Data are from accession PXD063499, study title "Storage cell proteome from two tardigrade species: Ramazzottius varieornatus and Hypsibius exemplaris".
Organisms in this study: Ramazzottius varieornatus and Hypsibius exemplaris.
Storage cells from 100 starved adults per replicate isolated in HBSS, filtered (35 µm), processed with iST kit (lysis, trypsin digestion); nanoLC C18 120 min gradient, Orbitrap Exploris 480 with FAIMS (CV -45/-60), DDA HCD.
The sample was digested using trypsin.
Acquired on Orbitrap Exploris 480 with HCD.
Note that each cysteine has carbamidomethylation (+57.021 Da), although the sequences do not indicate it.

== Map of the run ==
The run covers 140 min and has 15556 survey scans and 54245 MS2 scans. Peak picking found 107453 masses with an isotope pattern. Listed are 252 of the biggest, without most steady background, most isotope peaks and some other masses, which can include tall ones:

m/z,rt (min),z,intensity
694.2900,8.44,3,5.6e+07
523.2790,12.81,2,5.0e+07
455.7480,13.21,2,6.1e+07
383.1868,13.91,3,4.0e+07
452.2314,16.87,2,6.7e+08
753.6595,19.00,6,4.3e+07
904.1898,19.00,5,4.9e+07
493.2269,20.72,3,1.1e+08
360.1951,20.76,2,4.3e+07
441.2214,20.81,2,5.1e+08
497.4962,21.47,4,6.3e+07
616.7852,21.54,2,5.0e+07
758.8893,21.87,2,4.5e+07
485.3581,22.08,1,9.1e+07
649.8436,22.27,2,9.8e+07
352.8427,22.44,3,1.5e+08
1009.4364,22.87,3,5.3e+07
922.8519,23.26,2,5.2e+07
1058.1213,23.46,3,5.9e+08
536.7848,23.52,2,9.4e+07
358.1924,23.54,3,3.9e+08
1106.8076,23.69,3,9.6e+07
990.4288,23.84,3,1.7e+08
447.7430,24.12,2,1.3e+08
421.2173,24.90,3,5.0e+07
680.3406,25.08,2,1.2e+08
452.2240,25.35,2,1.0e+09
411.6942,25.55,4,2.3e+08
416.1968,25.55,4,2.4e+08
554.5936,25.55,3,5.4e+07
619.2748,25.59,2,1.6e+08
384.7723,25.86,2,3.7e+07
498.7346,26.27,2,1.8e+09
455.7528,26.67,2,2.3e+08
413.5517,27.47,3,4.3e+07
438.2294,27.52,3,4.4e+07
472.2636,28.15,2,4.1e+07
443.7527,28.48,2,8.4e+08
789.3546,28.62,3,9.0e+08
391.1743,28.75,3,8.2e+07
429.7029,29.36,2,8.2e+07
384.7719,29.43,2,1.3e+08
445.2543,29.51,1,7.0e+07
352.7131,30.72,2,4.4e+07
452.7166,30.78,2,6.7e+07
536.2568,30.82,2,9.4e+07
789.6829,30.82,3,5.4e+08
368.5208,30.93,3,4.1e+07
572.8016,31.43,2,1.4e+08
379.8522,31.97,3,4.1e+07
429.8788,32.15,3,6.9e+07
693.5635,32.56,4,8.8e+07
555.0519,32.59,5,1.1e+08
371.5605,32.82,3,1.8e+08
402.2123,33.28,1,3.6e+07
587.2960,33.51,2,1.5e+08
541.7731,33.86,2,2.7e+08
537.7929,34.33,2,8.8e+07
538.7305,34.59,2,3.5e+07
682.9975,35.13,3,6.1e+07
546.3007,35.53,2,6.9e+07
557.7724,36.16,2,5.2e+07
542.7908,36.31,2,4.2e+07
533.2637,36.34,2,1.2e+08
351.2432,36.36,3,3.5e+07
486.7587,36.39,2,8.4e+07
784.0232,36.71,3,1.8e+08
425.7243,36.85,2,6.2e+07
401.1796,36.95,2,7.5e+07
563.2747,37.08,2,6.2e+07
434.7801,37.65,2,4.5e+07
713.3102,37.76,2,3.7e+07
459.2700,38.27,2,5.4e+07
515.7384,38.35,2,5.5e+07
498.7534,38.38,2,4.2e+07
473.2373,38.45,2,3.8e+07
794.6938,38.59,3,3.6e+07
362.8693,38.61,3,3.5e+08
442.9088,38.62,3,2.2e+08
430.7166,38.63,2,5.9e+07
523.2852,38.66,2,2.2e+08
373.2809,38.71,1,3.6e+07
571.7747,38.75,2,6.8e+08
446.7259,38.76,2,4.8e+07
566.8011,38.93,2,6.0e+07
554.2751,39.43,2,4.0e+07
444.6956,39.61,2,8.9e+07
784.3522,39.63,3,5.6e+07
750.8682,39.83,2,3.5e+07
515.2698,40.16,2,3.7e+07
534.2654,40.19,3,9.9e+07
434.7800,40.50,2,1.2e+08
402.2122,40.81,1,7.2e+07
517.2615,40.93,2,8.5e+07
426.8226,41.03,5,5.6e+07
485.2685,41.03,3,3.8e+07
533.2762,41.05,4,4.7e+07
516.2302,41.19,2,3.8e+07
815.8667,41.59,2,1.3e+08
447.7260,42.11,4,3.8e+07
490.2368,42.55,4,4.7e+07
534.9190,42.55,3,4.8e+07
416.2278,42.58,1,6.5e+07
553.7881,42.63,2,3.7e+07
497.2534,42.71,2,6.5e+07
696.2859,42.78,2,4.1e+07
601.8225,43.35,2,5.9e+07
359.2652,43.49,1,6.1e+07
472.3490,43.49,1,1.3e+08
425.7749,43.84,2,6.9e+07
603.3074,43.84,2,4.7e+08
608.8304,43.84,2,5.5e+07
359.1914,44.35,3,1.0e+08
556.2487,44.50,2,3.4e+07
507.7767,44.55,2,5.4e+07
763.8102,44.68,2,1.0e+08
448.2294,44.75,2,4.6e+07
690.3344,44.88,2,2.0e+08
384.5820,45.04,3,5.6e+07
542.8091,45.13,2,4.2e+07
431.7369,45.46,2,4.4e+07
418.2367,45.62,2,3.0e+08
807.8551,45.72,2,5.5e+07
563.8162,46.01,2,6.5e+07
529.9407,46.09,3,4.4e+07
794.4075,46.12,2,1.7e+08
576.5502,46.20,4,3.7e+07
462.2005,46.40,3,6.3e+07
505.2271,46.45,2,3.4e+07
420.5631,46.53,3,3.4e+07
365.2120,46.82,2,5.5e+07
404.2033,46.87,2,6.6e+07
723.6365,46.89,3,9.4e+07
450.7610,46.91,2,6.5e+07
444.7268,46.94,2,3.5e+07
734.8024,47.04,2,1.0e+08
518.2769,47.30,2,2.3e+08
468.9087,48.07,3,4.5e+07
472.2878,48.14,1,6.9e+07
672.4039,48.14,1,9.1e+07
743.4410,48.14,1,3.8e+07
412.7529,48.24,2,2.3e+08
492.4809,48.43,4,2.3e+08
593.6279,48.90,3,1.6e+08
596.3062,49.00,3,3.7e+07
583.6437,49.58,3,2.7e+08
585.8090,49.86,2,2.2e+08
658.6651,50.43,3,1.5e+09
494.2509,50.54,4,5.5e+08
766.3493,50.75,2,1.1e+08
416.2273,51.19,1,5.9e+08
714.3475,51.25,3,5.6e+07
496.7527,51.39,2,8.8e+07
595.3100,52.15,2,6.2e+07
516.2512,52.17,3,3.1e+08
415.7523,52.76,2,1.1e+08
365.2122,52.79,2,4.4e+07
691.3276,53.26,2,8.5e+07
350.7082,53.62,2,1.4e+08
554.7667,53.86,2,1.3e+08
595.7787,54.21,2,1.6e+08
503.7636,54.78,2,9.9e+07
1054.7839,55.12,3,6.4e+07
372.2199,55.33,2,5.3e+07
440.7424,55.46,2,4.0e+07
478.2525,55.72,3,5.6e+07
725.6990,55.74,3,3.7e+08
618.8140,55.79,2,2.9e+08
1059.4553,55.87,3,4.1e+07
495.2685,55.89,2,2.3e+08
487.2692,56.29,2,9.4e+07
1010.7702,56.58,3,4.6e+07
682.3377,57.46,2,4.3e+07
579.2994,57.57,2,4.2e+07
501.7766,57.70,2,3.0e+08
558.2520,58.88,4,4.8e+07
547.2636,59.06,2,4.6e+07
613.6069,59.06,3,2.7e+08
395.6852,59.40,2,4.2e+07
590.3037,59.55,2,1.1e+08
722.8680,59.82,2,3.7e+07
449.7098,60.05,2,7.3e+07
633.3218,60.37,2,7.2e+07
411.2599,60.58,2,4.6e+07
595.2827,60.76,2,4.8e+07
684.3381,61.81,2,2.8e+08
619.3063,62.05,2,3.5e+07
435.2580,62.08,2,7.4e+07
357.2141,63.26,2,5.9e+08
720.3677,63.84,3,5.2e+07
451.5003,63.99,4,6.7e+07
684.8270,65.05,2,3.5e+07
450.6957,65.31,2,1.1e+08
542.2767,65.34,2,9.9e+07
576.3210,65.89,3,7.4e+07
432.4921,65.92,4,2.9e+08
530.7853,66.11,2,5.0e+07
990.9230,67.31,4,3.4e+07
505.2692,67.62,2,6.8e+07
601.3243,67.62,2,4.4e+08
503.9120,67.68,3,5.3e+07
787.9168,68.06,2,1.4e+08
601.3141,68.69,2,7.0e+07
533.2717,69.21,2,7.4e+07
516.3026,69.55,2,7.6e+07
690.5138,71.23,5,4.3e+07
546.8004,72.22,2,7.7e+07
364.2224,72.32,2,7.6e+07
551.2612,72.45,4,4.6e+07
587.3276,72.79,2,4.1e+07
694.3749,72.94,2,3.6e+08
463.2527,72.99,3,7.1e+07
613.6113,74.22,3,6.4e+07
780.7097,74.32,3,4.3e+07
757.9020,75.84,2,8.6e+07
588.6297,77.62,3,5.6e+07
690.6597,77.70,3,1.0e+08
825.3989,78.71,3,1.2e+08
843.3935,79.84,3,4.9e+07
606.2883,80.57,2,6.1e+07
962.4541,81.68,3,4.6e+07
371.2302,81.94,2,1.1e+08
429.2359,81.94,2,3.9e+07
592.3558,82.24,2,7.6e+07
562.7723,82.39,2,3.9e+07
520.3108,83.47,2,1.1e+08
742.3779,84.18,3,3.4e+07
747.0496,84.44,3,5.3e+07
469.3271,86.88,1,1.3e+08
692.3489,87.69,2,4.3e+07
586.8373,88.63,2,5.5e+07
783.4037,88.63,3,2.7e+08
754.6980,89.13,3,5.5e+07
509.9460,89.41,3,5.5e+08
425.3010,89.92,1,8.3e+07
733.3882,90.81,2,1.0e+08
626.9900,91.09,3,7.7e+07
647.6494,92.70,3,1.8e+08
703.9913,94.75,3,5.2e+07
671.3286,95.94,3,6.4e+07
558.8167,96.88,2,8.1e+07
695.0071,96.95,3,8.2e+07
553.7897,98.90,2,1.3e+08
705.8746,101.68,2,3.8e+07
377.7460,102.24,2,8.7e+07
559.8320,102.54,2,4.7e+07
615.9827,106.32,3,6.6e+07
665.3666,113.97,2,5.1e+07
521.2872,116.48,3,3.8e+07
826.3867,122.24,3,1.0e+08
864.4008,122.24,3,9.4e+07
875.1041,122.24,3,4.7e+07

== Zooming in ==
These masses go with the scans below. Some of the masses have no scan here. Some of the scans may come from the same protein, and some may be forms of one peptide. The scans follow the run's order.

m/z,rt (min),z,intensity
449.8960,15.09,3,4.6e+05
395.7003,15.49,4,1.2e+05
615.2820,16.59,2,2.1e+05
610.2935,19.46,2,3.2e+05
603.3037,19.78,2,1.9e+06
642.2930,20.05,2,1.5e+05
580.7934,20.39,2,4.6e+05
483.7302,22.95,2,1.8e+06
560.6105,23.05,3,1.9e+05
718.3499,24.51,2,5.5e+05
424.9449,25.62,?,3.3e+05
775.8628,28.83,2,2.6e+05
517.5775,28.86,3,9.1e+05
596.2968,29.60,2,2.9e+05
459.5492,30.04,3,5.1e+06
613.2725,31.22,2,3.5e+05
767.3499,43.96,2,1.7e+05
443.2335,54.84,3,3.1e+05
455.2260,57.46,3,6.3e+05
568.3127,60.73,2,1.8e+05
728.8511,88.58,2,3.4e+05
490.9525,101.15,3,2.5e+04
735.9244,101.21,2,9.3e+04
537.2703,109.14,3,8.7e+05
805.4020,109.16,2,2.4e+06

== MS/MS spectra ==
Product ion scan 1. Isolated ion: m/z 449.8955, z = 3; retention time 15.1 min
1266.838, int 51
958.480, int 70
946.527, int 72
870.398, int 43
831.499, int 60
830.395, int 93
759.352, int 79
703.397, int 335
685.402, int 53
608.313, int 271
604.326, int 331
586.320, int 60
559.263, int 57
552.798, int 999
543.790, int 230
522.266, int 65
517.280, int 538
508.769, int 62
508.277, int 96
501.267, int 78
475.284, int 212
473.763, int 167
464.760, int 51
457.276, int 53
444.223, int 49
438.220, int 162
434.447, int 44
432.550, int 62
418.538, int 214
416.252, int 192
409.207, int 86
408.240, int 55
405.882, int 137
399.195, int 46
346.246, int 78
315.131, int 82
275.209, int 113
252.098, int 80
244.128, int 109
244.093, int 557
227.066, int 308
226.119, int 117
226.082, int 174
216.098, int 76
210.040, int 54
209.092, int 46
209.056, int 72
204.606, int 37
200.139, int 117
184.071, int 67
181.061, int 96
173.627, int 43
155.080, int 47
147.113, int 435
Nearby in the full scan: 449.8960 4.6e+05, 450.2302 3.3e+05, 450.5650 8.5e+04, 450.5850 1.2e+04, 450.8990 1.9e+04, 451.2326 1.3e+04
Candidates, best first:
#1 DQASDKVEEAKK, 99%
From: LEA2 (RvY_18279-1, A0A1D1WA76)
Annotated peaks: 147.113 [y(1)] | 173.627 [y(3) 2+] | 200.139 [internal-AK] | 216.098 [a(2)] | 226.082 [b(2)-H2O] | 227.066 [b(2)-NH3] | 244.093 [b(2)] | 244.128 [internal-DK] | 275.209 [y(2)] | 315.131 [b(3)] | 346.246 [y(3)] | 416.252 [y(7) 2+] | 444.223 [p-NH3 3+] | 457.276 [y(4)-H2O] | 464.760 [y(8)-H2O 2+] | 473.763 [y(8) 2+] | 475.284 [y(4)] | 508.277 [y(9)-H2O 2+] | 508.769 [y(9)-NH3 2+] | 517.280 [y(9) 2+] | 543.790 [y(10)-H2O 2+] | 552.798 [y(10) 2+] | 586.320 [y(5)-H2O] | 604.326 [y(5)] | 608.313 [y(11)-NH3 2+] | 703.397 [y(6)] | 831.499 [y(7)] | 946.527 [y(8)]

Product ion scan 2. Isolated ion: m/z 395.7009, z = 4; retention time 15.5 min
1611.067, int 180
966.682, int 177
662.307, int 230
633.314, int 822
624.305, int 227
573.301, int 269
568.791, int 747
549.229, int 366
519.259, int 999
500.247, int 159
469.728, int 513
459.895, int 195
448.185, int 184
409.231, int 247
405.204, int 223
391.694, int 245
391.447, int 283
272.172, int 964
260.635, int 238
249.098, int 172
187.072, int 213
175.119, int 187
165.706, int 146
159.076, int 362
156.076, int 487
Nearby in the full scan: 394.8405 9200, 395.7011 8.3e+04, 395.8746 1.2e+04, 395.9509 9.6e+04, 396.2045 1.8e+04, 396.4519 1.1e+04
Candidates, best first:
#1 KGEEVVERDEHPR, 99%
From: Uncharacterized protein (RvY_07825-1, A0A1D1V3L2)
Annotated peaks: 159.076 [internal-GE-CO] | 175.119 [y(1)] | 187.072 [internal-GE] | 260.635 [y(4)-H2O 2+] | 272.172 [y(2)] | 391.447 [p-NH3 4+] | 391.694 [p-NH3 4+ isotope] | 405.204 [y(6) 2+] | 409.231 [y(3)] | 469.728 [y(7) 2+] | 500.247 [internal-VERD] | 519.259 [y(8) 2+] | 568.791 [y(9) 2+] | 624.305 [y(10)-H2O 2+] | 633.314 [y(10) 2+]

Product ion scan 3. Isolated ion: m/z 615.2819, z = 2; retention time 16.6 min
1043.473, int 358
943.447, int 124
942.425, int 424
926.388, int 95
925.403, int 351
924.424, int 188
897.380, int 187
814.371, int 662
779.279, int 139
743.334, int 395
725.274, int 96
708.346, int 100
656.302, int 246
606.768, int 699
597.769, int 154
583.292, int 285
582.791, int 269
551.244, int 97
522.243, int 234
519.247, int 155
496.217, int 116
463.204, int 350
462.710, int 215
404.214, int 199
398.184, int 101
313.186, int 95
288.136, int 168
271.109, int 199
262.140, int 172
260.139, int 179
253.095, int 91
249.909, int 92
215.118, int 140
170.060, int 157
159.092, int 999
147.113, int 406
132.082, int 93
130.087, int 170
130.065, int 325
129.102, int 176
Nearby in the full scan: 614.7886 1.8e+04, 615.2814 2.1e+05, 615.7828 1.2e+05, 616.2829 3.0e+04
Candidates, best first:
#1 WTQASHDAADK, 99%
From: LEA2 (RvY_18279-1, A0A1D1WA76)
Annotated peaks: 129.102 [y(1)-H2O] | 130.087 [y(1)-NH3] | 147.113 [y(1)] | 159.092 [W immonium] | 253.095 [internal-HD] | 260.139 [a(2)] | 262.140 [y(2)] | 288.136 [b(2)] | 398.184 [b(3)-H2O] | 404.214 [y(4)] | 462.710 [y(9)-H2O 2+] | 463.204 [y(9)-NH3 2+] | 519.247 [y(5)] | 522.243 [y(10) 2+] | 606.768 [p-NH3 2+] | 656.302 [y(6)] | 743.334 [y(7)] | 814.371 [y(8)] | 897.380 [b(8)] | 924.424 [y(9)-H2O] | 925.403 [y(9)-NH3] | 942.425 [y(9)] | 1043.473 [y(10)]

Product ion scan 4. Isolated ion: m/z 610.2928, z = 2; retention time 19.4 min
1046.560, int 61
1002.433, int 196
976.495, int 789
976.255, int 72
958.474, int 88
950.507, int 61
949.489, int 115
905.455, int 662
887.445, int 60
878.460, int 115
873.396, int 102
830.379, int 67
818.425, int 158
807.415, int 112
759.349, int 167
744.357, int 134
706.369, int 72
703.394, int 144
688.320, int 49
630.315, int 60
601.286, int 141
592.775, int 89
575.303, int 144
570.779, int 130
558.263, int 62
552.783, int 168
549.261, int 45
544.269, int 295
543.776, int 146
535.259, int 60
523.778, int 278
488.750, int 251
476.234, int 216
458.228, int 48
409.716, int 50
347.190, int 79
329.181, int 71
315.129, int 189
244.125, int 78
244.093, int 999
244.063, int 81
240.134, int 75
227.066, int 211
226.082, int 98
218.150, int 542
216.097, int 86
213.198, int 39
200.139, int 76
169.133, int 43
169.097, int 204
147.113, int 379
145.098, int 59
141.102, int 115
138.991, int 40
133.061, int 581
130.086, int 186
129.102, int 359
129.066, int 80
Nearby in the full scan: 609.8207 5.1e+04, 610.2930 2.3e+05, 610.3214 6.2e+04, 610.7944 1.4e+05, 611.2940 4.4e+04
Relative to scan 1, the neutral mass is about 128.09 Da lighter. The peaks in common include scan 1's b(2), b(3) and y(1). Moved by the same mass: that scan's y(3) to 218.150 (y(2) here), y(4) to 347.190 (y(3) here), y(5) to 476.234 (y(4) here), y(6) to 575.303 (y(5) here), y(7) to 703.394 (y(6) here).
Candidates, best first:
#1 DQASDKVEEAK, 99%
From: LEA2 (RvY_18279-1, A0A1D1WA76)
Annotated peaks: 129.102 [y(1)-H2O] | 130.086 [y(1)-NH3] | 147.113 [y(1)] | 200.139 [y(2)-H2O] | 216.097 [a(2)] | 218.150 [y(2)] | 226.082 [b(2)-H2O] | 227.066 [b(2)-NH3] | 244.093 [b(2)] | 315.129 [b(3)] | 329.181 [y(3)-H2O] | 347.190 [y(3)] | 409.716 [y(7) 2+] | 458.228 [y(4)-H2O] | 476.234 [y(4)] | 488.750 [y(9) 2+] | 543.776 [y(10)-H2O 2+] | 544.269 [y(10)-NH3 2+] | 552.783 [y(10) 2+] | 575.303 [y(5)] | 601.286 [p-H2O 2+] | 703.394 [y(6)] | 744.357 [b(7)] | 818.425 [y(7)] | 873.396 [b(8)] | 887.445 [y(8)-H2O] | 905.455 [y(8)] | 958.474 [y(9)-H2O] | 976.495 [y(9)] | 1002.433 [b(9)]

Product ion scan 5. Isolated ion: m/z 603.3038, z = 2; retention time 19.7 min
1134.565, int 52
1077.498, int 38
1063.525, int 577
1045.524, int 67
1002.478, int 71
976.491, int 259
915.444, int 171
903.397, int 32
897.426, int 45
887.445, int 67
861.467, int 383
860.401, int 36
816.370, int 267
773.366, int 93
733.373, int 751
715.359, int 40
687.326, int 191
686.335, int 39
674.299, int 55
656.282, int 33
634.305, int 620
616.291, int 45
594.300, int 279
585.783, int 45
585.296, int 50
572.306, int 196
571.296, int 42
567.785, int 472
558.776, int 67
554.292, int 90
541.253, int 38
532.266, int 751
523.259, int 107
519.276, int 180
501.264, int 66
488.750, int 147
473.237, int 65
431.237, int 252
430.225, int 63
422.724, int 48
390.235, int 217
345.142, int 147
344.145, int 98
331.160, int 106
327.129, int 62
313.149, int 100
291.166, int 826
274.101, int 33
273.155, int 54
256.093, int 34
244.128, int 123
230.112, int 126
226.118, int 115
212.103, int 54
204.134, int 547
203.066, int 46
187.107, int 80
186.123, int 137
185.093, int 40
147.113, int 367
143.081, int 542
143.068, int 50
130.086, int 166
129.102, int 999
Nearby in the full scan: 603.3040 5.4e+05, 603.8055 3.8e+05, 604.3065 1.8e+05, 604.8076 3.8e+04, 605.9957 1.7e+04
Candidates, best first:
#1 AASDKVDEVSGK, 99%
From: LEA2 (RvY_18279-1, A0A1D1WA76)
Annotated peaks: 129.102 [y(1)-H2O] | 130.086 [y(1)-NH3] | 143.081 [b(2)] | 147.113 [y(1)] | 186.123 [y(2)-H2O] | 187.107 [y(2)-NH3] | 203.066 [internal-SD] | 204.134 [y(2)] | 212.103 [b(3)-H2O] | 230.112 [b(3)] | 244.128 [internal-DK] | 256.093 [internal-ASD-H2O] | 273.155 [y(3)-H2O] | 274.101 [internal-ASD] | 291.166 [y(3)] | 313.149 [internal-SDK-H2O] | 327.129 [b(4)-H2O] | 331.160 [internal-SDK] | 344.145 [internal-VDE] | 345.142 [b(4)] | 390.235 [y(4)] | 422.724 [y(8)-NH3 2+] | 431.237 [y(8) 2+] | 473.237 [b(5)] | 488.750 [y(9) 2+] | 501.264 [y(5)-H2O] | 519.276 [y(5)] | 523.259 [y(10)-H2O 2+] | 532.266 [y(10) 2+] | 554.292 [b(6)-H2O] | 558.776 [y(11)-H2O 2+] | 567.785 [y(11) 2+] | 572.306 [b(6)] | 594.300 [p-H2O 2+] | 616.291 [y(6)-H2O] | 634.305 [y(6)] | 687.326 [b(7)] | 715.359 [y(7)-H2O] | 733.373 [y(7)] | 816.370 [b(8)] | 861.467 [y(8)] | 887.445 [a(9)] | 897.426 [b(9)-H2O] | 915.444 [b(9)] | 976.491 [y(9)] | 1002.478 [b(10)] | 1045.524 [y(10)-H2O] | 1063.525 [y(10)] | 1134.565 [y(11)]

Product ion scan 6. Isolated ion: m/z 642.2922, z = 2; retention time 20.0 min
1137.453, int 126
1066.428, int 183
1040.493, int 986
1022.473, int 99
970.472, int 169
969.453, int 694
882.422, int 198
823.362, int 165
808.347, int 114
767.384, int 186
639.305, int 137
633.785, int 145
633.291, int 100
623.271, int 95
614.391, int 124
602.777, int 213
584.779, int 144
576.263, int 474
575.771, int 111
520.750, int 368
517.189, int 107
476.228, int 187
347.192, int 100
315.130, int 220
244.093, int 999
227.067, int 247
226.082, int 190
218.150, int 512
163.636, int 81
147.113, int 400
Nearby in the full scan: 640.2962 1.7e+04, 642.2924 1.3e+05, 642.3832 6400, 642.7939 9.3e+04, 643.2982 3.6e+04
Candidates, best first:
#1 DQASDKYEEAK, 99%
From: LEA2 (RvY_18279-1, A0A1D1WA76)
Annotated peaks: 147.113 [y(1)] | 218.150 [y(2)] | 226.082 [b(2)-H2O] | 227.067 [b(2)-NH3] | 244.093 [b(2)] | 315.130 [b(3)] | 347.192 [y(3)] | 517.189 [b(5)] | 520.750 [y(9) 2+] | 575.771 [y(10)-H2O 2+] | 576.263 [y(10)-NH3 2+] | 584.779 [y(10) 2+] | 633.291 [p-H2O 2+] | 633.785 [p-NH3 2+] | 639.305 [y(5)] | 767.384 [y(6)] | 808.347 [b(7)] | 882.422 [y(7)] | 969.453 [y(8)] | 1022.473 [y(9)-H2O] | 1040.493 [y(9)] | 1066.428 [b(9)]

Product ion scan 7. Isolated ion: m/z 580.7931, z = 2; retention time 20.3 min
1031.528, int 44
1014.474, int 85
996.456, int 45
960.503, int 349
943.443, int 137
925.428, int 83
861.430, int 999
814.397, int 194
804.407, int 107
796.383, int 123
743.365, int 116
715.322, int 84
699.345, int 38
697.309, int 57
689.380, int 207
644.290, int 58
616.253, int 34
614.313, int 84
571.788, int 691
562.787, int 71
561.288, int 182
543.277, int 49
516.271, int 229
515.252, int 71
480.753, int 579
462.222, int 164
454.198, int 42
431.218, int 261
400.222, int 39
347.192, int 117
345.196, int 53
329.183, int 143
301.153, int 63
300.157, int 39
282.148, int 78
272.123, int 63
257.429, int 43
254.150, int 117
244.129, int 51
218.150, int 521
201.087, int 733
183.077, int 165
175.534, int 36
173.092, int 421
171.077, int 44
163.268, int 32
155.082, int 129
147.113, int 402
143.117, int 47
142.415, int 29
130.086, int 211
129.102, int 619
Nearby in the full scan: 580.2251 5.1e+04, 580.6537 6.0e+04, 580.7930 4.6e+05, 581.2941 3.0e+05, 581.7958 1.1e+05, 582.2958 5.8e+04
Candidates, best first:
#1 EAVGDKVDEAK, 99%
From: LEA2 (RvY_18279-1, A0A1D1WA76)
Annotated peaks: 129.102 [y(1)-H2O] | 130.086 [y(1)-NH3] | 147.113 [y(1)] | 173.092 [a(2)] | 183.077 [b(2)-H2O] | 201.087 [b(2)] | 218.150 [y(2)] | 244.129 [internal-DK] | 272.123 [internal-VGD] | 282.148 [b(3)-H2O] | 300.157 [b(3)] | 301.153 [internal-GDK] | 329.183 [y(3)-H2O] | 345.196 [y(6) 2+] | 347.192 [y(3)] | 400.222 [internal-VGDK] | 431.218 [y(8) 2+] | 454.198 [b(5)-H2O] | 462.222 [y(4)] | 480.753 [y(9) 2+] | 516.271 [y(10) 2+] | 543.277 [y(5)-H2O] | 561.288 [y(5)] | 571.788 [p-H2O 2+] | 689.380 [y(6)] | 796.383 [b(8)-H2O] | 804.407 [y(7)] | 814.397 [b(8)] | 861.430 [y(8)] | 925.428 [b(9)-H2O] | 943.443 [b(9)] | 960.503 [y(9)] | 996.456 [b(10)-H2O] | 1014.474 [b(10)] | 1031.528 [y(10)]

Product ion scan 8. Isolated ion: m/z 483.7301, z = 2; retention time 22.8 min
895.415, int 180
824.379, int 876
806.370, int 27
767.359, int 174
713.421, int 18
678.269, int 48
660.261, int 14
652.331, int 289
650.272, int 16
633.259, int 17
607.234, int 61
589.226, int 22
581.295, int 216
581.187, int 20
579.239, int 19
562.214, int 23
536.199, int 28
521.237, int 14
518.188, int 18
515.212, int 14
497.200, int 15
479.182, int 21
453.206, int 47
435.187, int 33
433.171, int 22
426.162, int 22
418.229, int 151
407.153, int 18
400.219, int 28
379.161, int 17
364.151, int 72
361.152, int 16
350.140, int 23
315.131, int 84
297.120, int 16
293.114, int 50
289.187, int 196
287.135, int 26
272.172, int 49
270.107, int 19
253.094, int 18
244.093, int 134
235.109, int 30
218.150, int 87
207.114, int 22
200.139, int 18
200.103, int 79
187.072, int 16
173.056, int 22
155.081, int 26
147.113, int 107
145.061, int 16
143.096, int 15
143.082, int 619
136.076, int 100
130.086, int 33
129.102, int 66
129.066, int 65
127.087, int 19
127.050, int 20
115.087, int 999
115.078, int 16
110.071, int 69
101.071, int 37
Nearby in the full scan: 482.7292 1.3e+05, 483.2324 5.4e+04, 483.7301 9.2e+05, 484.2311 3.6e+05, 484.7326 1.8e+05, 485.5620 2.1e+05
Candidates, best first:
#1 AAGDAYEAAK, 99%
From: LEA2 (RvY_18279-1, A0A1D1WA76)
Annotated peaks: 101.071 [internal-AG-CO] | 115.087 [a(2)] | 129.066 [internal-AG] | 129.102 [y(1)-H2O] | 130.086 [y(1)-NH3] | 136.076 [Y immonium] | 143.082 [b(2)] | 145.061 [internal-GD-CO] | 147.113 [y(1)] | 173.056 [internal-GD] | 187.072 [internal-DA] | 200.103 [b(3)] | 200.139 [y(2)-H2O] | 207.114 [internal-AY-CO] | 218.150 [y(2)] | 235.109 [internal-AY] | 244.093 [internal-AGD] | 287.135 [a(4)] | 289.187 [y(3)] | 293.114 [internal-YE] | 297.120 [b(4)-H2O] | 315.131 [b(4)] | 364.151 [internal-AYE] | 400.219 [y(4)-H2O] | 407.153 [internal-GDAY] | 418.229 [y(4)] | 435.187 [internal-AYEA] | 581.295 [y(5)] | 652.331 [y(6)] | 660.261 [b(7)-H2O] | 678.269 [b(7)] | 767.359 [y(7)] | 806.370 [y(8)-H2O] | 824.379 [y(8)] | 895.415 [y(9)]

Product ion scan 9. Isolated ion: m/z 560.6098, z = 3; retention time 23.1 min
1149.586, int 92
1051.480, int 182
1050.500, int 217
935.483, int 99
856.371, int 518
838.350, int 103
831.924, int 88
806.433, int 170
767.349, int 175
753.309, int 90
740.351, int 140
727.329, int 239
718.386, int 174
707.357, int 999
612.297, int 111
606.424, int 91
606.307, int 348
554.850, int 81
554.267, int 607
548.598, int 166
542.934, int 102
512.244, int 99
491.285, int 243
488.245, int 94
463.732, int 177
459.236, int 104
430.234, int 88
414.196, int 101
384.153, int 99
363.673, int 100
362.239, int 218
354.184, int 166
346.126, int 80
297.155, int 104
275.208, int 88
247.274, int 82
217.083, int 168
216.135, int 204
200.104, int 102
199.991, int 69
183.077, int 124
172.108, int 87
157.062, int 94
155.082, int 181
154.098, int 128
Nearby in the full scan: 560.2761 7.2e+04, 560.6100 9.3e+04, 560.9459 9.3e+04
Candidates, best first:
#1 QASDKVDEVTDESKK as its M+1 isotope, 99%
From: LEA2 (RvY_18279-1, A0A1D1WA76)
Annotated peaks: 172.108 [a(2)] | 183.077 [b(2)-NH3] | 200.104 [b(2)] | 216.135 [internal-SK] | 217.083 [internal-TD] | 275.208 [y(2)] | 346.126 [internal-TDE] | 354.184 [y(6) 2+] | 362.239 [y(3)] | 363.673 [b(7)-H2O 2+] | 384.153 [b(4)-H2O] | 430.234 [internal-SDKV] | 459.236 [y(8)-H2O 2+] | 491.285 [y(4)] | 512.244 [b(5)-H2O] | 554.267 [p-H2O 3+] | 606.307 [y(5)] | 612.297 [b(6)-NH3] | 707.357 [y(6)] | 727.329 [b(7)-NH3] | 740.351 [y(13) 2+] | 806.433 [y(7)] | 856.371 [b(8)-NH3] | 935.483 [y(8)] | 1050.500 [y(9)] | 1149.586 [y(10)]

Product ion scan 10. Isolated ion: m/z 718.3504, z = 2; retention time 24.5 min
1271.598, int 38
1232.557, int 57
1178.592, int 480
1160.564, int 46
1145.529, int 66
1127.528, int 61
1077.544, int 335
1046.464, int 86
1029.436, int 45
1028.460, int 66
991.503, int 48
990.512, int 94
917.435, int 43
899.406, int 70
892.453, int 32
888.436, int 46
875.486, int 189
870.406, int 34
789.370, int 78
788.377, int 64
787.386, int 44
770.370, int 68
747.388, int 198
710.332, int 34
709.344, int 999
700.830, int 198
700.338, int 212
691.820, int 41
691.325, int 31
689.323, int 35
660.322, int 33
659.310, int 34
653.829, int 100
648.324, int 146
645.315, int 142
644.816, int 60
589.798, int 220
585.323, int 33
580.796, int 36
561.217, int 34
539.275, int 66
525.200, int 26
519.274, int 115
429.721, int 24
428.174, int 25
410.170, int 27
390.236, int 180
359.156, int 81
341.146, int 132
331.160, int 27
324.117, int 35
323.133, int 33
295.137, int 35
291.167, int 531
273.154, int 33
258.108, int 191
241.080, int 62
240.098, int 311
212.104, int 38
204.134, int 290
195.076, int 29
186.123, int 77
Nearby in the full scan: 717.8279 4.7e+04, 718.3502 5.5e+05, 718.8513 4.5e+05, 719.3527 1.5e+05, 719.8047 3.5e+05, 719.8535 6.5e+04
Candidates, best first:
#1 EQTSDKVEEVSGK, 99%
From: LEA2 (RvY_18279-1, A0A1D1WA76)
Annotated peaks: 186.123 [y(2)-H2O] | 204.134 [y(2)] | 240.098 [b(2)-H2O] | 241.080 [b(2)-NH3] | 258.108 [b(2)] | 273.154 [y(3)-H2O] | 291.167 [y(3)] | 331.160 [a(3)] | 341.146 [b(3)-H2O] | 359.156 [b(3)] | 390.236 [y(4)] | 428.174 [b(4)-H2O] | 519.274 [y(5)] | 539.275 [y(10) 2+] | 561.217 [b(5)] | 580.796 [y(11)-H2O 2+] | 589.798 [y(11) 2+] | 644.816 [y(12)-H2O 2+] | 645.315 [y(12)-NH3 2+] | 648.324 [y(6)] | 653.829 [y(12) 2+] | 709.344 [p-H2O 2+] | 747.388 [y(7)] | 770.370 [b(7)-H2O] | 788.377 [b(7)] | 875.486 [y(8)] | 899.406 [b(8)-H2O] | 917.435 [b(8)] | 990.512 [y(9)] | 1028.460 [b(9)-H2O] | 1029.436 [b(9)-NH3] | 1046.464 [b(9)] | 1077.544 [y(10)] | 1127.528 [b(10)-H2O] | 1145.529 [b(10)] | 1160.564 [y(11)-H2O] | 1178.592 [y(11)] | 1232.557 [b(11)]

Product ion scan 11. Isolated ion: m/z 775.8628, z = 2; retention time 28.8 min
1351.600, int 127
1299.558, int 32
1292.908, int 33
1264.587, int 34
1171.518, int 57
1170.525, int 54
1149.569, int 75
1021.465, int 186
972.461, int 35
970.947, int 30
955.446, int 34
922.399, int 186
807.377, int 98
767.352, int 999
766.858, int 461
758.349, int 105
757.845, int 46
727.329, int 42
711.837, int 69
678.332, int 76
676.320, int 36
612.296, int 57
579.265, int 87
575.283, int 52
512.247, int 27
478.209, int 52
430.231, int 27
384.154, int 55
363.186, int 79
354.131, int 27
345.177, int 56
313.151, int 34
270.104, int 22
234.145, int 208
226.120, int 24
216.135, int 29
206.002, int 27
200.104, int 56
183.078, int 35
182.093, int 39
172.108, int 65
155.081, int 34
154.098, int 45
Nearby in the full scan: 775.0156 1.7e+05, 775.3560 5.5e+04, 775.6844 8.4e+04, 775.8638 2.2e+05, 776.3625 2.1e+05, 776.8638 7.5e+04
Candidates, best first:
#1 QASDKVDEVTDESK, 99%
From: LEA2 (RvY_18279-1, A0A1D1WA76)
Annotated peaks: 172.108 [a(2)] | 182.093 [b(2)-H2O] | 183.078 [b(2)-NH3] | 200.104 [b(2)] | 216.135 [y(2)-H2O] | 234.145 [y(2)] | 270.104 [b(3)-NH3] | 345.177 [y(3)-H2O] | 363.186 [y(3)] | 384.154 [b(4)-H2O] | 430.231 [internal-SDKV] | 478.209 [y(4)] | 512.247 [b(5)-H2O] | 575.283 [y(10) 2+] | 579.265 [y(5)] | 612.296 [b(6)-NH3] | 676.320 [y(12) 2+] | 678.332 [y(6)] | 711.837 [y(13) 2+] | 727.329 [b(7)-NH3] | 766.858 [p-H2O 2+] | 767.352 [p-NH3 2+] | 807.377 [y(7)] | 922.399 [y(8)] | 955.446 [b(9)-NH3] | 972.461 [b(9)] | 1021.465 [y(9)] | 1149.569 [y(10)] | 1170.525 [b(11)-H2O] | 1171.518 [b(11)-NH3] | 1264.587 [y(11)] | 1299.558 [b(12)-H2O] | 1351.600 [y(12)]

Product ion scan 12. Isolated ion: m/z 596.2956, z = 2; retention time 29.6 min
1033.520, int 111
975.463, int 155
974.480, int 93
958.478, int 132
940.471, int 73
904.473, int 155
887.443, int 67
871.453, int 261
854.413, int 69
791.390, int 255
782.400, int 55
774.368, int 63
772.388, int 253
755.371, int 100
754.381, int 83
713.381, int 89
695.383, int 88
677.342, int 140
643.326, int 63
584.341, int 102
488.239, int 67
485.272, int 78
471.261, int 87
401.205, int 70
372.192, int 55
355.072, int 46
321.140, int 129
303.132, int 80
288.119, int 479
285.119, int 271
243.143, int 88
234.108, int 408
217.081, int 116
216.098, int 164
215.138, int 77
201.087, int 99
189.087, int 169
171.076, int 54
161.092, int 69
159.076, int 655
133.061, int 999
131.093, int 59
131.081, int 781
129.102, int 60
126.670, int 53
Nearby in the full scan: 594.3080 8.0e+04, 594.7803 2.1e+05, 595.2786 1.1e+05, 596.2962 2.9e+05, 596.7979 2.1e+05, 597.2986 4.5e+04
Candidates, best first:
#1 ASELKDQASDK, 55%
From: LEA2 (RvY_18279-1, A0A1D1WA76), if the peptide is right
Annotated peaks: 129.102 [y(1)-H2O] | 131.081 [a(2)] | 159.076 [b(2)] | 189.087 [internal-SE-CO] | 217.081 [internal-SE] | 288.119 [b(3)] | 401.205 [b(4)] | 485.272 [internal-LKDQ] | 754.381 [b(7)-H2O] | 772.388 [b(7)] | 774.368 [y(7)-NH3] | 791.390 [y(7)] | 887.443 [y(8)-NH3] | 904.473 [y(8)] | 1033.520 [y(9)]

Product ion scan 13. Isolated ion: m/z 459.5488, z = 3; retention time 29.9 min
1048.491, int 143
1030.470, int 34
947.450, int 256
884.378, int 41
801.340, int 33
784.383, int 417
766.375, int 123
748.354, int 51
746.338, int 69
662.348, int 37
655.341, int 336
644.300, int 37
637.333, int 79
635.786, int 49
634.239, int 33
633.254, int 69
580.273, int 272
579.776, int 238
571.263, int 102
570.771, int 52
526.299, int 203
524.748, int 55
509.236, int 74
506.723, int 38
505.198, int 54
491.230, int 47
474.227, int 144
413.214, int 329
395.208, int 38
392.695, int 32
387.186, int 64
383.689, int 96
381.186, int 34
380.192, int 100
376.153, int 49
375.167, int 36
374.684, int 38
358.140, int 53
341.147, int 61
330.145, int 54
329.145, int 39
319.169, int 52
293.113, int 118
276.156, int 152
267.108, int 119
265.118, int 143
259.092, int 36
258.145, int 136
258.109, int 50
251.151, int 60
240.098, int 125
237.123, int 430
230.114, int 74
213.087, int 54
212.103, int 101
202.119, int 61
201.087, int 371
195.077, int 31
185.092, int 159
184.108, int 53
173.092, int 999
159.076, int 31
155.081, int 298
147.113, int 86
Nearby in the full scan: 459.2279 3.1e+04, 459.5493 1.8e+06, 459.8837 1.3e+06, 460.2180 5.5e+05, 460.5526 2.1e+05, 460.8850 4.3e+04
Candidates, best first:
#1 AEQTYEELHEK, 99%
From: LEA2 (RvY_18279-1, A0A1D1WA76)
Annotated peaks: 147.113 [y(1)] | 173.092 [a(2)] | 201.087 [b(2)] | 202.119 [internal-QT-CO] | 212.103 [internal-QT-H2O] | 230.114 [internal-QT] | 237.123 [internal-TY-CO] | 240.098 [internal-EQ-H2O] | 251.151 [internal-LH] | 258.109 [internal-EQ] | 258.145 [y(2)-H2O] | 259.092 [internal-EE] | 265.118 [internal-TY] | 267.108 [internal-HE] | 276.156 [y(2)] | 293.113 [internal-YE] | 319.169 [y(5)-H2O 2+] | 329.145 [b(3)] | 380.192 [internal-ELH] | 383.689 [y(6)-H2O 2+] | 392.695 [y(6) 2+] | 395.208 [y(3)-H2O] | 413.214 [y(3)] | 474.227 [y(7) 2+] | 509.236 [internal-EELH] | 524.748 [y(8) 2+] | 526.299 [y(4)] | 579.776 [y(9)-H2O 2+] | 580.273 [y(9)-NH3 2+] | 637.333 [y(5)-H2O] | 644.300 [y(10)-H2O 2+] | 655.341 [y(5)] | 766.375 [y(6)-H2O] | 784.383 [y(6)] | 947.450 [y(7)] | 1048.491 [y(8)]

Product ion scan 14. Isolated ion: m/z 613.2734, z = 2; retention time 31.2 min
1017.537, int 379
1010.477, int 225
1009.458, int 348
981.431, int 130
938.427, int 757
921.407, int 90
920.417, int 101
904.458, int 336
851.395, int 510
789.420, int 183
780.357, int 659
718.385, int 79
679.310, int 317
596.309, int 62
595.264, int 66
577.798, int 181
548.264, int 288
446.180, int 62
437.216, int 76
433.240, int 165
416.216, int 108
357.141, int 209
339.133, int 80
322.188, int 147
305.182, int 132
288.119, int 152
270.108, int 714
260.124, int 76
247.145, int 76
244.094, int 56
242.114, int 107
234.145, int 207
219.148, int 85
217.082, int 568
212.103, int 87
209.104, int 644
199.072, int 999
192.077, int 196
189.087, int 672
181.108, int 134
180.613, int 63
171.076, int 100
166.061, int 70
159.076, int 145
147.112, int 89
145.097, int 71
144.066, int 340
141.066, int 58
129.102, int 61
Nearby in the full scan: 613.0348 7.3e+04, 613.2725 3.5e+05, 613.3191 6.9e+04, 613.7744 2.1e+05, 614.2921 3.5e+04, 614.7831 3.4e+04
Candidates, best first:
#1 DTASATMDQASK, 99%
From: LEA2 (RvY_18279-1, A0A1D1WA76)
Annotated peaks: 129.102 [y(1)-H2O] | 141.066 [internal-AS-H2O] | 147.112 [y(1)] | 159.076 [internal-AS] | 189.087 [a(2)] | 199.072 [b(2)-H2O] | 217.082 [b(2)] | 234.145 [y(2)] | 244.094 [internal-DQ] | 260.124 [a(3)] | 270.108 [b(3)-H2O] | 288.119 [b(3)] | 305.182 [y(3)] | 357.141 [b(4)-H2O] | 416.216 [y(4)-NH3] | 433.240 [y(4)] | 548.264 [y(5)] | 679.310 [y(6)] | 780.357 [y(7)] | 851.395 [y(8)] | 920.417 [y(9)-H2O] | 921.407 [y(9)-NH3] | 938.427 [y(9)] | 1009.458 [y(10)]

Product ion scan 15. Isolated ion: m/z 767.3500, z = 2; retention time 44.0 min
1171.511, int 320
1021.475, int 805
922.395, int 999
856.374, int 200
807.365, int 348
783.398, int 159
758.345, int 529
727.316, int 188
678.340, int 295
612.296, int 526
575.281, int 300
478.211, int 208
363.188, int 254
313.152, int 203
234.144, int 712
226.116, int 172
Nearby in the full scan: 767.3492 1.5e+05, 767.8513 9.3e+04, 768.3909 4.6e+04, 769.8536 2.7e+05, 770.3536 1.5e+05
Compared with scan 11, this peptide measures about 17.03 Da lighter. Recurring here: scan 11's y(2), y(3), y(4), y(6), y(7), y(8), y(9) and y(10) 2+.
Candidates, best first:
#1 [Gln->pyro-Glu]-QASDKVDEVTDESK, 99%
From: LEA2 (RvY_18279-1, A0A1D1WA76)
Annotated peaks: 234.144 [y(2)] | 363.188 [y(3)] | 478.211 [y(4)] | 575.281 [y(10) 2+] | 612.296 [b(6)] | 678.340 [y(6)] | 727.316 [b(7)] | 758.345 [p-H2O 2+] | 807.365 [y(7)] | 856.374 [b(8)] | 922.395 [y(8)] | 1021.475 [y(9)] | 1171.511 [b(11)]

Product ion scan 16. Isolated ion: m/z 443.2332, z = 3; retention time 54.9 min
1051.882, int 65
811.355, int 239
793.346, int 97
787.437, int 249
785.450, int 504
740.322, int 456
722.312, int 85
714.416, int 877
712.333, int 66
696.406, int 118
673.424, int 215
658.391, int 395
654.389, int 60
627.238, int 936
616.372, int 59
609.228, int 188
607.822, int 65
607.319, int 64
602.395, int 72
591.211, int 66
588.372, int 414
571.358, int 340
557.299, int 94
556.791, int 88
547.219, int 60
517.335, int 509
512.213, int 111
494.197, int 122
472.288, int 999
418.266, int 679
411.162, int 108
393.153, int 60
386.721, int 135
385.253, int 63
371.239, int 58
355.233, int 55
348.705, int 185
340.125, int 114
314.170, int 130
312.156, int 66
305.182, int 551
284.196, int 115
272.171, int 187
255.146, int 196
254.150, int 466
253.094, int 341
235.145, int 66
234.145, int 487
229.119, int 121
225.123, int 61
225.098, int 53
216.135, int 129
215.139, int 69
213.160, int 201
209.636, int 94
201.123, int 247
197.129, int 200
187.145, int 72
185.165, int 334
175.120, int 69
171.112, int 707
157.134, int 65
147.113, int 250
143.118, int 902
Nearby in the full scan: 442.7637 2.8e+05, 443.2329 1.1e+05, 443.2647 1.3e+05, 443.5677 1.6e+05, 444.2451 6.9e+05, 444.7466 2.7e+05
Candidates, best first:
#1 DHSATDLAVIASK, 99%
From: Uncharacterized protein (RvY_07825-1, A0A1D1V3L2)
Annotated peaks: 143.118 [internal-AV-CO] | 147.113 [y(1)] | 171.112 [internal-AV] | 185.165 [internal-VI-CO] | 201.123 [y(4)-NH3 2+] | 209.636 [y(4) 2+] | 213.160 [internal-VI] | 216.135 [y(2)-H2O] | 225.098 [a(2)] | 229.119 [internal-DL] | 234.145 [y(2)] | 253.094 [b(2)] | 284.196 [internal-LAV] | 305.182 [y(3)] | 340.125 [b(3)] | 355.233 [internal-AVIA] | 393.153 [b(4)-H2O] | 411.162 [b(4)] | 418.266 [y(4)] | 494.197 [b(5)-H2O] | 512.213 [b(5)] | 517.335 [y(5)] | 588.372 [y(6)] | 609.228 [b(6)-H2O] | 627.238 [b(6)] | 722.312 [b(7)-H2O] | 740.322 [b(7)] | 793.346 [b(8)-H2O] | 811.355 [b(8)]

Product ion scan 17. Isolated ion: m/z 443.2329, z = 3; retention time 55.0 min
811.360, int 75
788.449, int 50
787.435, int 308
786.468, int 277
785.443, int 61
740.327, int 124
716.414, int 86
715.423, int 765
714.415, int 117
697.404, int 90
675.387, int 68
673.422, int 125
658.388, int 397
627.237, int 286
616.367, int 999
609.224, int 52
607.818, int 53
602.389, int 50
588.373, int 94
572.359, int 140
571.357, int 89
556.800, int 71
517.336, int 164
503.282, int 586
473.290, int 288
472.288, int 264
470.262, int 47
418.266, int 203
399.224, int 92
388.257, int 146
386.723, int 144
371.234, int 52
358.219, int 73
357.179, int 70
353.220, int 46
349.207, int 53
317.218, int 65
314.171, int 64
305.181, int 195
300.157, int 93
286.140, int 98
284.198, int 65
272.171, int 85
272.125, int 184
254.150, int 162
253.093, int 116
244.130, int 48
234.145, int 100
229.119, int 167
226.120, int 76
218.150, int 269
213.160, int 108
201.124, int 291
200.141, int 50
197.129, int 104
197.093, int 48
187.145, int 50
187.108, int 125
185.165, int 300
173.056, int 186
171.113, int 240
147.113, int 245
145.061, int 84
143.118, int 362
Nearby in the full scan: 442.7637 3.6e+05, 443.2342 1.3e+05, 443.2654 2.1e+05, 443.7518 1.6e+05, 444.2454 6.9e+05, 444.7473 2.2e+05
The same precursor as scan 16 and at about the same time. The peaks in common include scan 16's b(7), b(8), y(1), y(2), y(3), y(4), y(5) and y(6).
Candidates, best first:
#1 DHSATDLAVIASK, 99%
From: Uncharacterized protein (RvY_07825-1, A0A1D1V3L2)
Annotated peaks: 147.113 [y(1)] | 201.124 [y(4)-NH3 2+] | 234.145 [y(2)] | 253.093 [b(2)] | 305.181 [y(3)] | 418.266 [y(4)] | 517.336 [y(5)] | 588.373 [y(6)] | 609.224 [b(6)-H2O] | 627.237 [b(6)] | 740.327 [b(7)] | 811.360 [b(8)]

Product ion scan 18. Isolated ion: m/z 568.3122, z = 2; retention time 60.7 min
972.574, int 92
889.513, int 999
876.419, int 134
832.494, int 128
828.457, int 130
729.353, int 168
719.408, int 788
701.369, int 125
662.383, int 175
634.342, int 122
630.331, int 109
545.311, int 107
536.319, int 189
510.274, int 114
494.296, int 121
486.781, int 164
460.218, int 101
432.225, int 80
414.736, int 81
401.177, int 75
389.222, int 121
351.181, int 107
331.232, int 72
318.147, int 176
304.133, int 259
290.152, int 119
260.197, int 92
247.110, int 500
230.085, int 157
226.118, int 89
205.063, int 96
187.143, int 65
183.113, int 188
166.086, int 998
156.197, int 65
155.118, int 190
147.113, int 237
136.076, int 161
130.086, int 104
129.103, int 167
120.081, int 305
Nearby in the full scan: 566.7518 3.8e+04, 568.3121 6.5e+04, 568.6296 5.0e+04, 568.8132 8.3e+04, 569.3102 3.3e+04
Candidates, best first:
#1 VM[Oxidation]GIGPAYAIK, 99%
From: Uncharacterized protein (RvY_07825-1, A0A1D1V3L2)
Annotated peaks: 129.103 [y(1)-H2O] | 130.086 [y(1)-NH3] | 136.076 [Y immonium] | 147.113 [y(1)] | 183.113 [b(2)-CH4SO] | 205.063 [internal-M[Oxidation]G] | 226.118 [internal-GPA] | 247.110 [b(2)] | 260.197 [y(2)] | 304.133 [b(3)] | 318.147 [internal-M[Oxidation]GI] | 331.232 [y(3)] | 494.296 [y(4)] | 510.274 [y(10)-NH3 2+] | 662.383 [y(6)] | 719.408 [y(7)] | 832.494 [y(8)] | 876.419 [b(9)] | 889.513 [y(9)]

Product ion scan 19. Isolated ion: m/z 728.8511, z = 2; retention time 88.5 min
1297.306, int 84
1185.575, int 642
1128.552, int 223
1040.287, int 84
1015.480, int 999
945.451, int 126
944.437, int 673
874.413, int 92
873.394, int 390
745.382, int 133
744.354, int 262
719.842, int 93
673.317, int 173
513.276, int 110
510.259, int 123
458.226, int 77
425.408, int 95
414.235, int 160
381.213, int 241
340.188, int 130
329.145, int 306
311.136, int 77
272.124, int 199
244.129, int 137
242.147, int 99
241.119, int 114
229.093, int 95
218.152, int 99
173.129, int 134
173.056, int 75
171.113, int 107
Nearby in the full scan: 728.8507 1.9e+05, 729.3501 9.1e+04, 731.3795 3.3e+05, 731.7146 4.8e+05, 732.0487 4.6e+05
Candidates, best first:
#1 DGVGLAAEAYEYAK, 99%
From: LEA2 (RvY_18279-1, A0A1D1WA76)
Annotated peaks: 171.113 [internal-GL] | 173.056 [b(2)] | 218.152 [y(2)] | 242.147 [internal-GLA] | 244.129 [a(3)] | 272.124 [b(3)] | 311.136 [b(4)-H2O] | 329.145 [b(4)] | 381.213 [y(3)] | 510.259 [y(4)] | 673.317 [y(5)] | 719.842 [p-H2O 2+] | 744.354 [y(6)] | 873.394 [y(7)] | 944.437 [y(8)] | 1015.480 [y(9)] | 1128.552 [y(10)] | 1185.575 [y(11)]

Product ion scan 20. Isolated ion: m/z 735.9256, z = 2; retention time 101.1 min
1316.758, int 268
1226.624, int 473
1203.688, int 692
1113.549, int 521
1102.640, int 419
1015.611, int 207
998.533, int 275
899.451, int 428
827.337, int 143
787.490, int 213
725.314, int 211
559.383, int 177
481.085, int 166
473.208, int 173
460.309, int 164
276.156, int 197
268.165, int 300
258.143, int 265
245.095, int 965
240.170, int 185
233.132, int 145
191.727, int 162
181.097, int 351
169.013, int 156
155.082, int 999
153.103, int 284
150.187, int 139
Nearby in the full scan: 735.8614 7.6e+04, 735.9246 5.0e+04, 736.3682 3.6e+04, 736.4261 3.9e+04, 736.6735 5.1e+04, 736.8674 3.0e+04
Candidates, best first:
#1 GPLTSDIDIVLVTK, 99%
From: PLAC domain-containing protein (RvY_03439, A0A1D1UTT4)
Annotated peaks: 155.082 [b(2)] | 240.170 [a(3)] | 268.165 [b(3)] | 460.309 [y(4)] | 559.383 [y(5)] | 787.490 [y(7)] | 1015.611 [y(9)] | 1102.640 [y(10)] | 1203.688 [y(11)] | 1316.758 [y(12)]

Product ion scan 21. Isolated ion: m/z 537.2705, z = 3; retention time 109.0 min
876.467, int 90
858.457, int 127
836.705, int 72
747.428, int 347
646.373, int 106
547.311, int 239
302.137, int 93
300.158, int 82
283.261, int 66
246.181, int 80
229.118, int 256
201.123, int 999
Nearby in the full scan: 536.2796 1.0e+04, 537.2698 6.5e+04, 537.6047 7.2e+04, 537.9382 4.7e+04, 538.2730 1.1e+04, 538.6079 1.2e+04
Candidates, best first:
#1 DLAGETFETVTEAVK, 99%
From: LEA2 (RvY_18279-1, A0A1D1WA76)
Annotated peaks: 201.123 [a(2)] | 229.118 [b(2)] | 246.181 [y(2)] | 300.158 [b(3)] | 302.137 [internal-TEA] | 547.311 [y(5)] | 646.373 [y(6)] | 747.428 [y(7)] | 858.457 [y(8)-H2O] | 876.467 [y(8)]

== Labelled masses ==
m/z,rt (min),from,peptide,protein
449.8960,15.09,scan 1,DQASDKVEEAKK,LEA2 (A0A1D1WA76)
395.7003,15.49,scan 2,KGEEVVERDEHPR,Uncharacterized protein (A0A1D1V3L2)
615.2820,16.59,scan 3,WTQASHDAADK,LEA2 (A0A1D1WA76)
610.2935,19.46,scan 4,DQASDKVEEAK,LEA2 (A0A1D1WA76)
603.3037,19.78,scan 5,AASDKVDEVSGK,LEA2 (A0A1D1WA76)
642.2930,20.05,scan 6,DQASDKYEEAK,LEA2 (A0A1D1WA76)
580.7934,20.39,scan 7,EAVGDKVDEAK,LEA2 (A0A1D1WA76)
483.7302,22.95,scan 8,AAGDAYEAAK,LEA2 (A0A1D1WA76)
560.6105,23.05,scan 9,QASDKVDEVTDESKK as its M+1 isotope,LEA2 (A0A1D1WA76)
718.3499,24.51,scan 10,EQTSDKVEEVSGK,LEA2 (A0A1D1WA76)
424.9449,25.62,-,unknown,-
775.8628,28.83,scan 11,QASDKVDEVTDESK,LEA2 (A0A1D1WA76)
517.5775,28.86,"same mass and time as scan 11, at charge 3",QASDKVDEVTDESK,LEA2 (A0A1D1WA76)
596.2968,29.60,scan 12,ASELKDQASDK (uncertain),"LEA2 (A0A1D1WA76), if the peptide is right"
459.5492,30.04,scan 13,AEQTYEELHEK,LEA2 (A0A1D1WA76)
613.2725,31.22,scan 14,DTASATMDQASK,LEA2 (A0A1D1WA76)
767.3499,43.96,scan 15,[Gln->pyro-Glu]-QASDKVDEVTDESK,LEA2 (A0A1D1WA76)
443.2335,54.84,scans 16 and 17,DHSATDLAVIASK,Uncharacterized protein (A0A1D1V3L2)
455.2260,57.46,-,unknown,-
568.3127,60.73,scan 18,VM[Oxidation]GIGPAYAIK,Uncharacterized protein (A0A1D1V3L2)
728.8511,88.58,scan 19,DGVGLAAEAYEYAK,LEA2 (A0A1D1WA76)
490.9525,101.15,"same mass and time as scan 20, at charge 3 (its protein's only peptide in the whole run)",GPLTSDIDIVLVTK,PLAC domain-containing protein (A0A1D1UTT4) (rests on one peptide)
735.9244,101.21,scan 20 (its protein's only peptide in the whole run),GPLTSDIDIVLVTK,PLAC domain-containing protein (A0A1D1UTT4) (rests on one peptide)
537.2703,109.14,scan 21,DLAGETFETVTEAVK,LEA2 (A0A1D1WA76)
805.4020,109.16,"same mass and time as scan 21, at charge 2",DLAGETFETVTEAVK,LEA2 (A0A1D1WA76)

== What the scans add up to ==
- Scans 1, 3, 4, 5, 6, 7, 8, 9, 10, 11, 13, 14, 15, 19 and 21: 14 peptides of LEA2 (RvY_18279-1, A0A1D1WA76). These scans cover residues 36-49, 57-71, 74-84, 145-156, 174-184, 215-224, 261-271, 273-284, 301-312, 382-396, 399-411 and 470-480 of its 517 residues. Scan 12 may belong here too.
- Scans 2, 16, 17 and 18: 3 peptides of Uncharacterized protein (RvY_07825-1, A0A1D1V3L2). These scans cover residues 34-46, 220-232 and 298-308 of its 404 residues.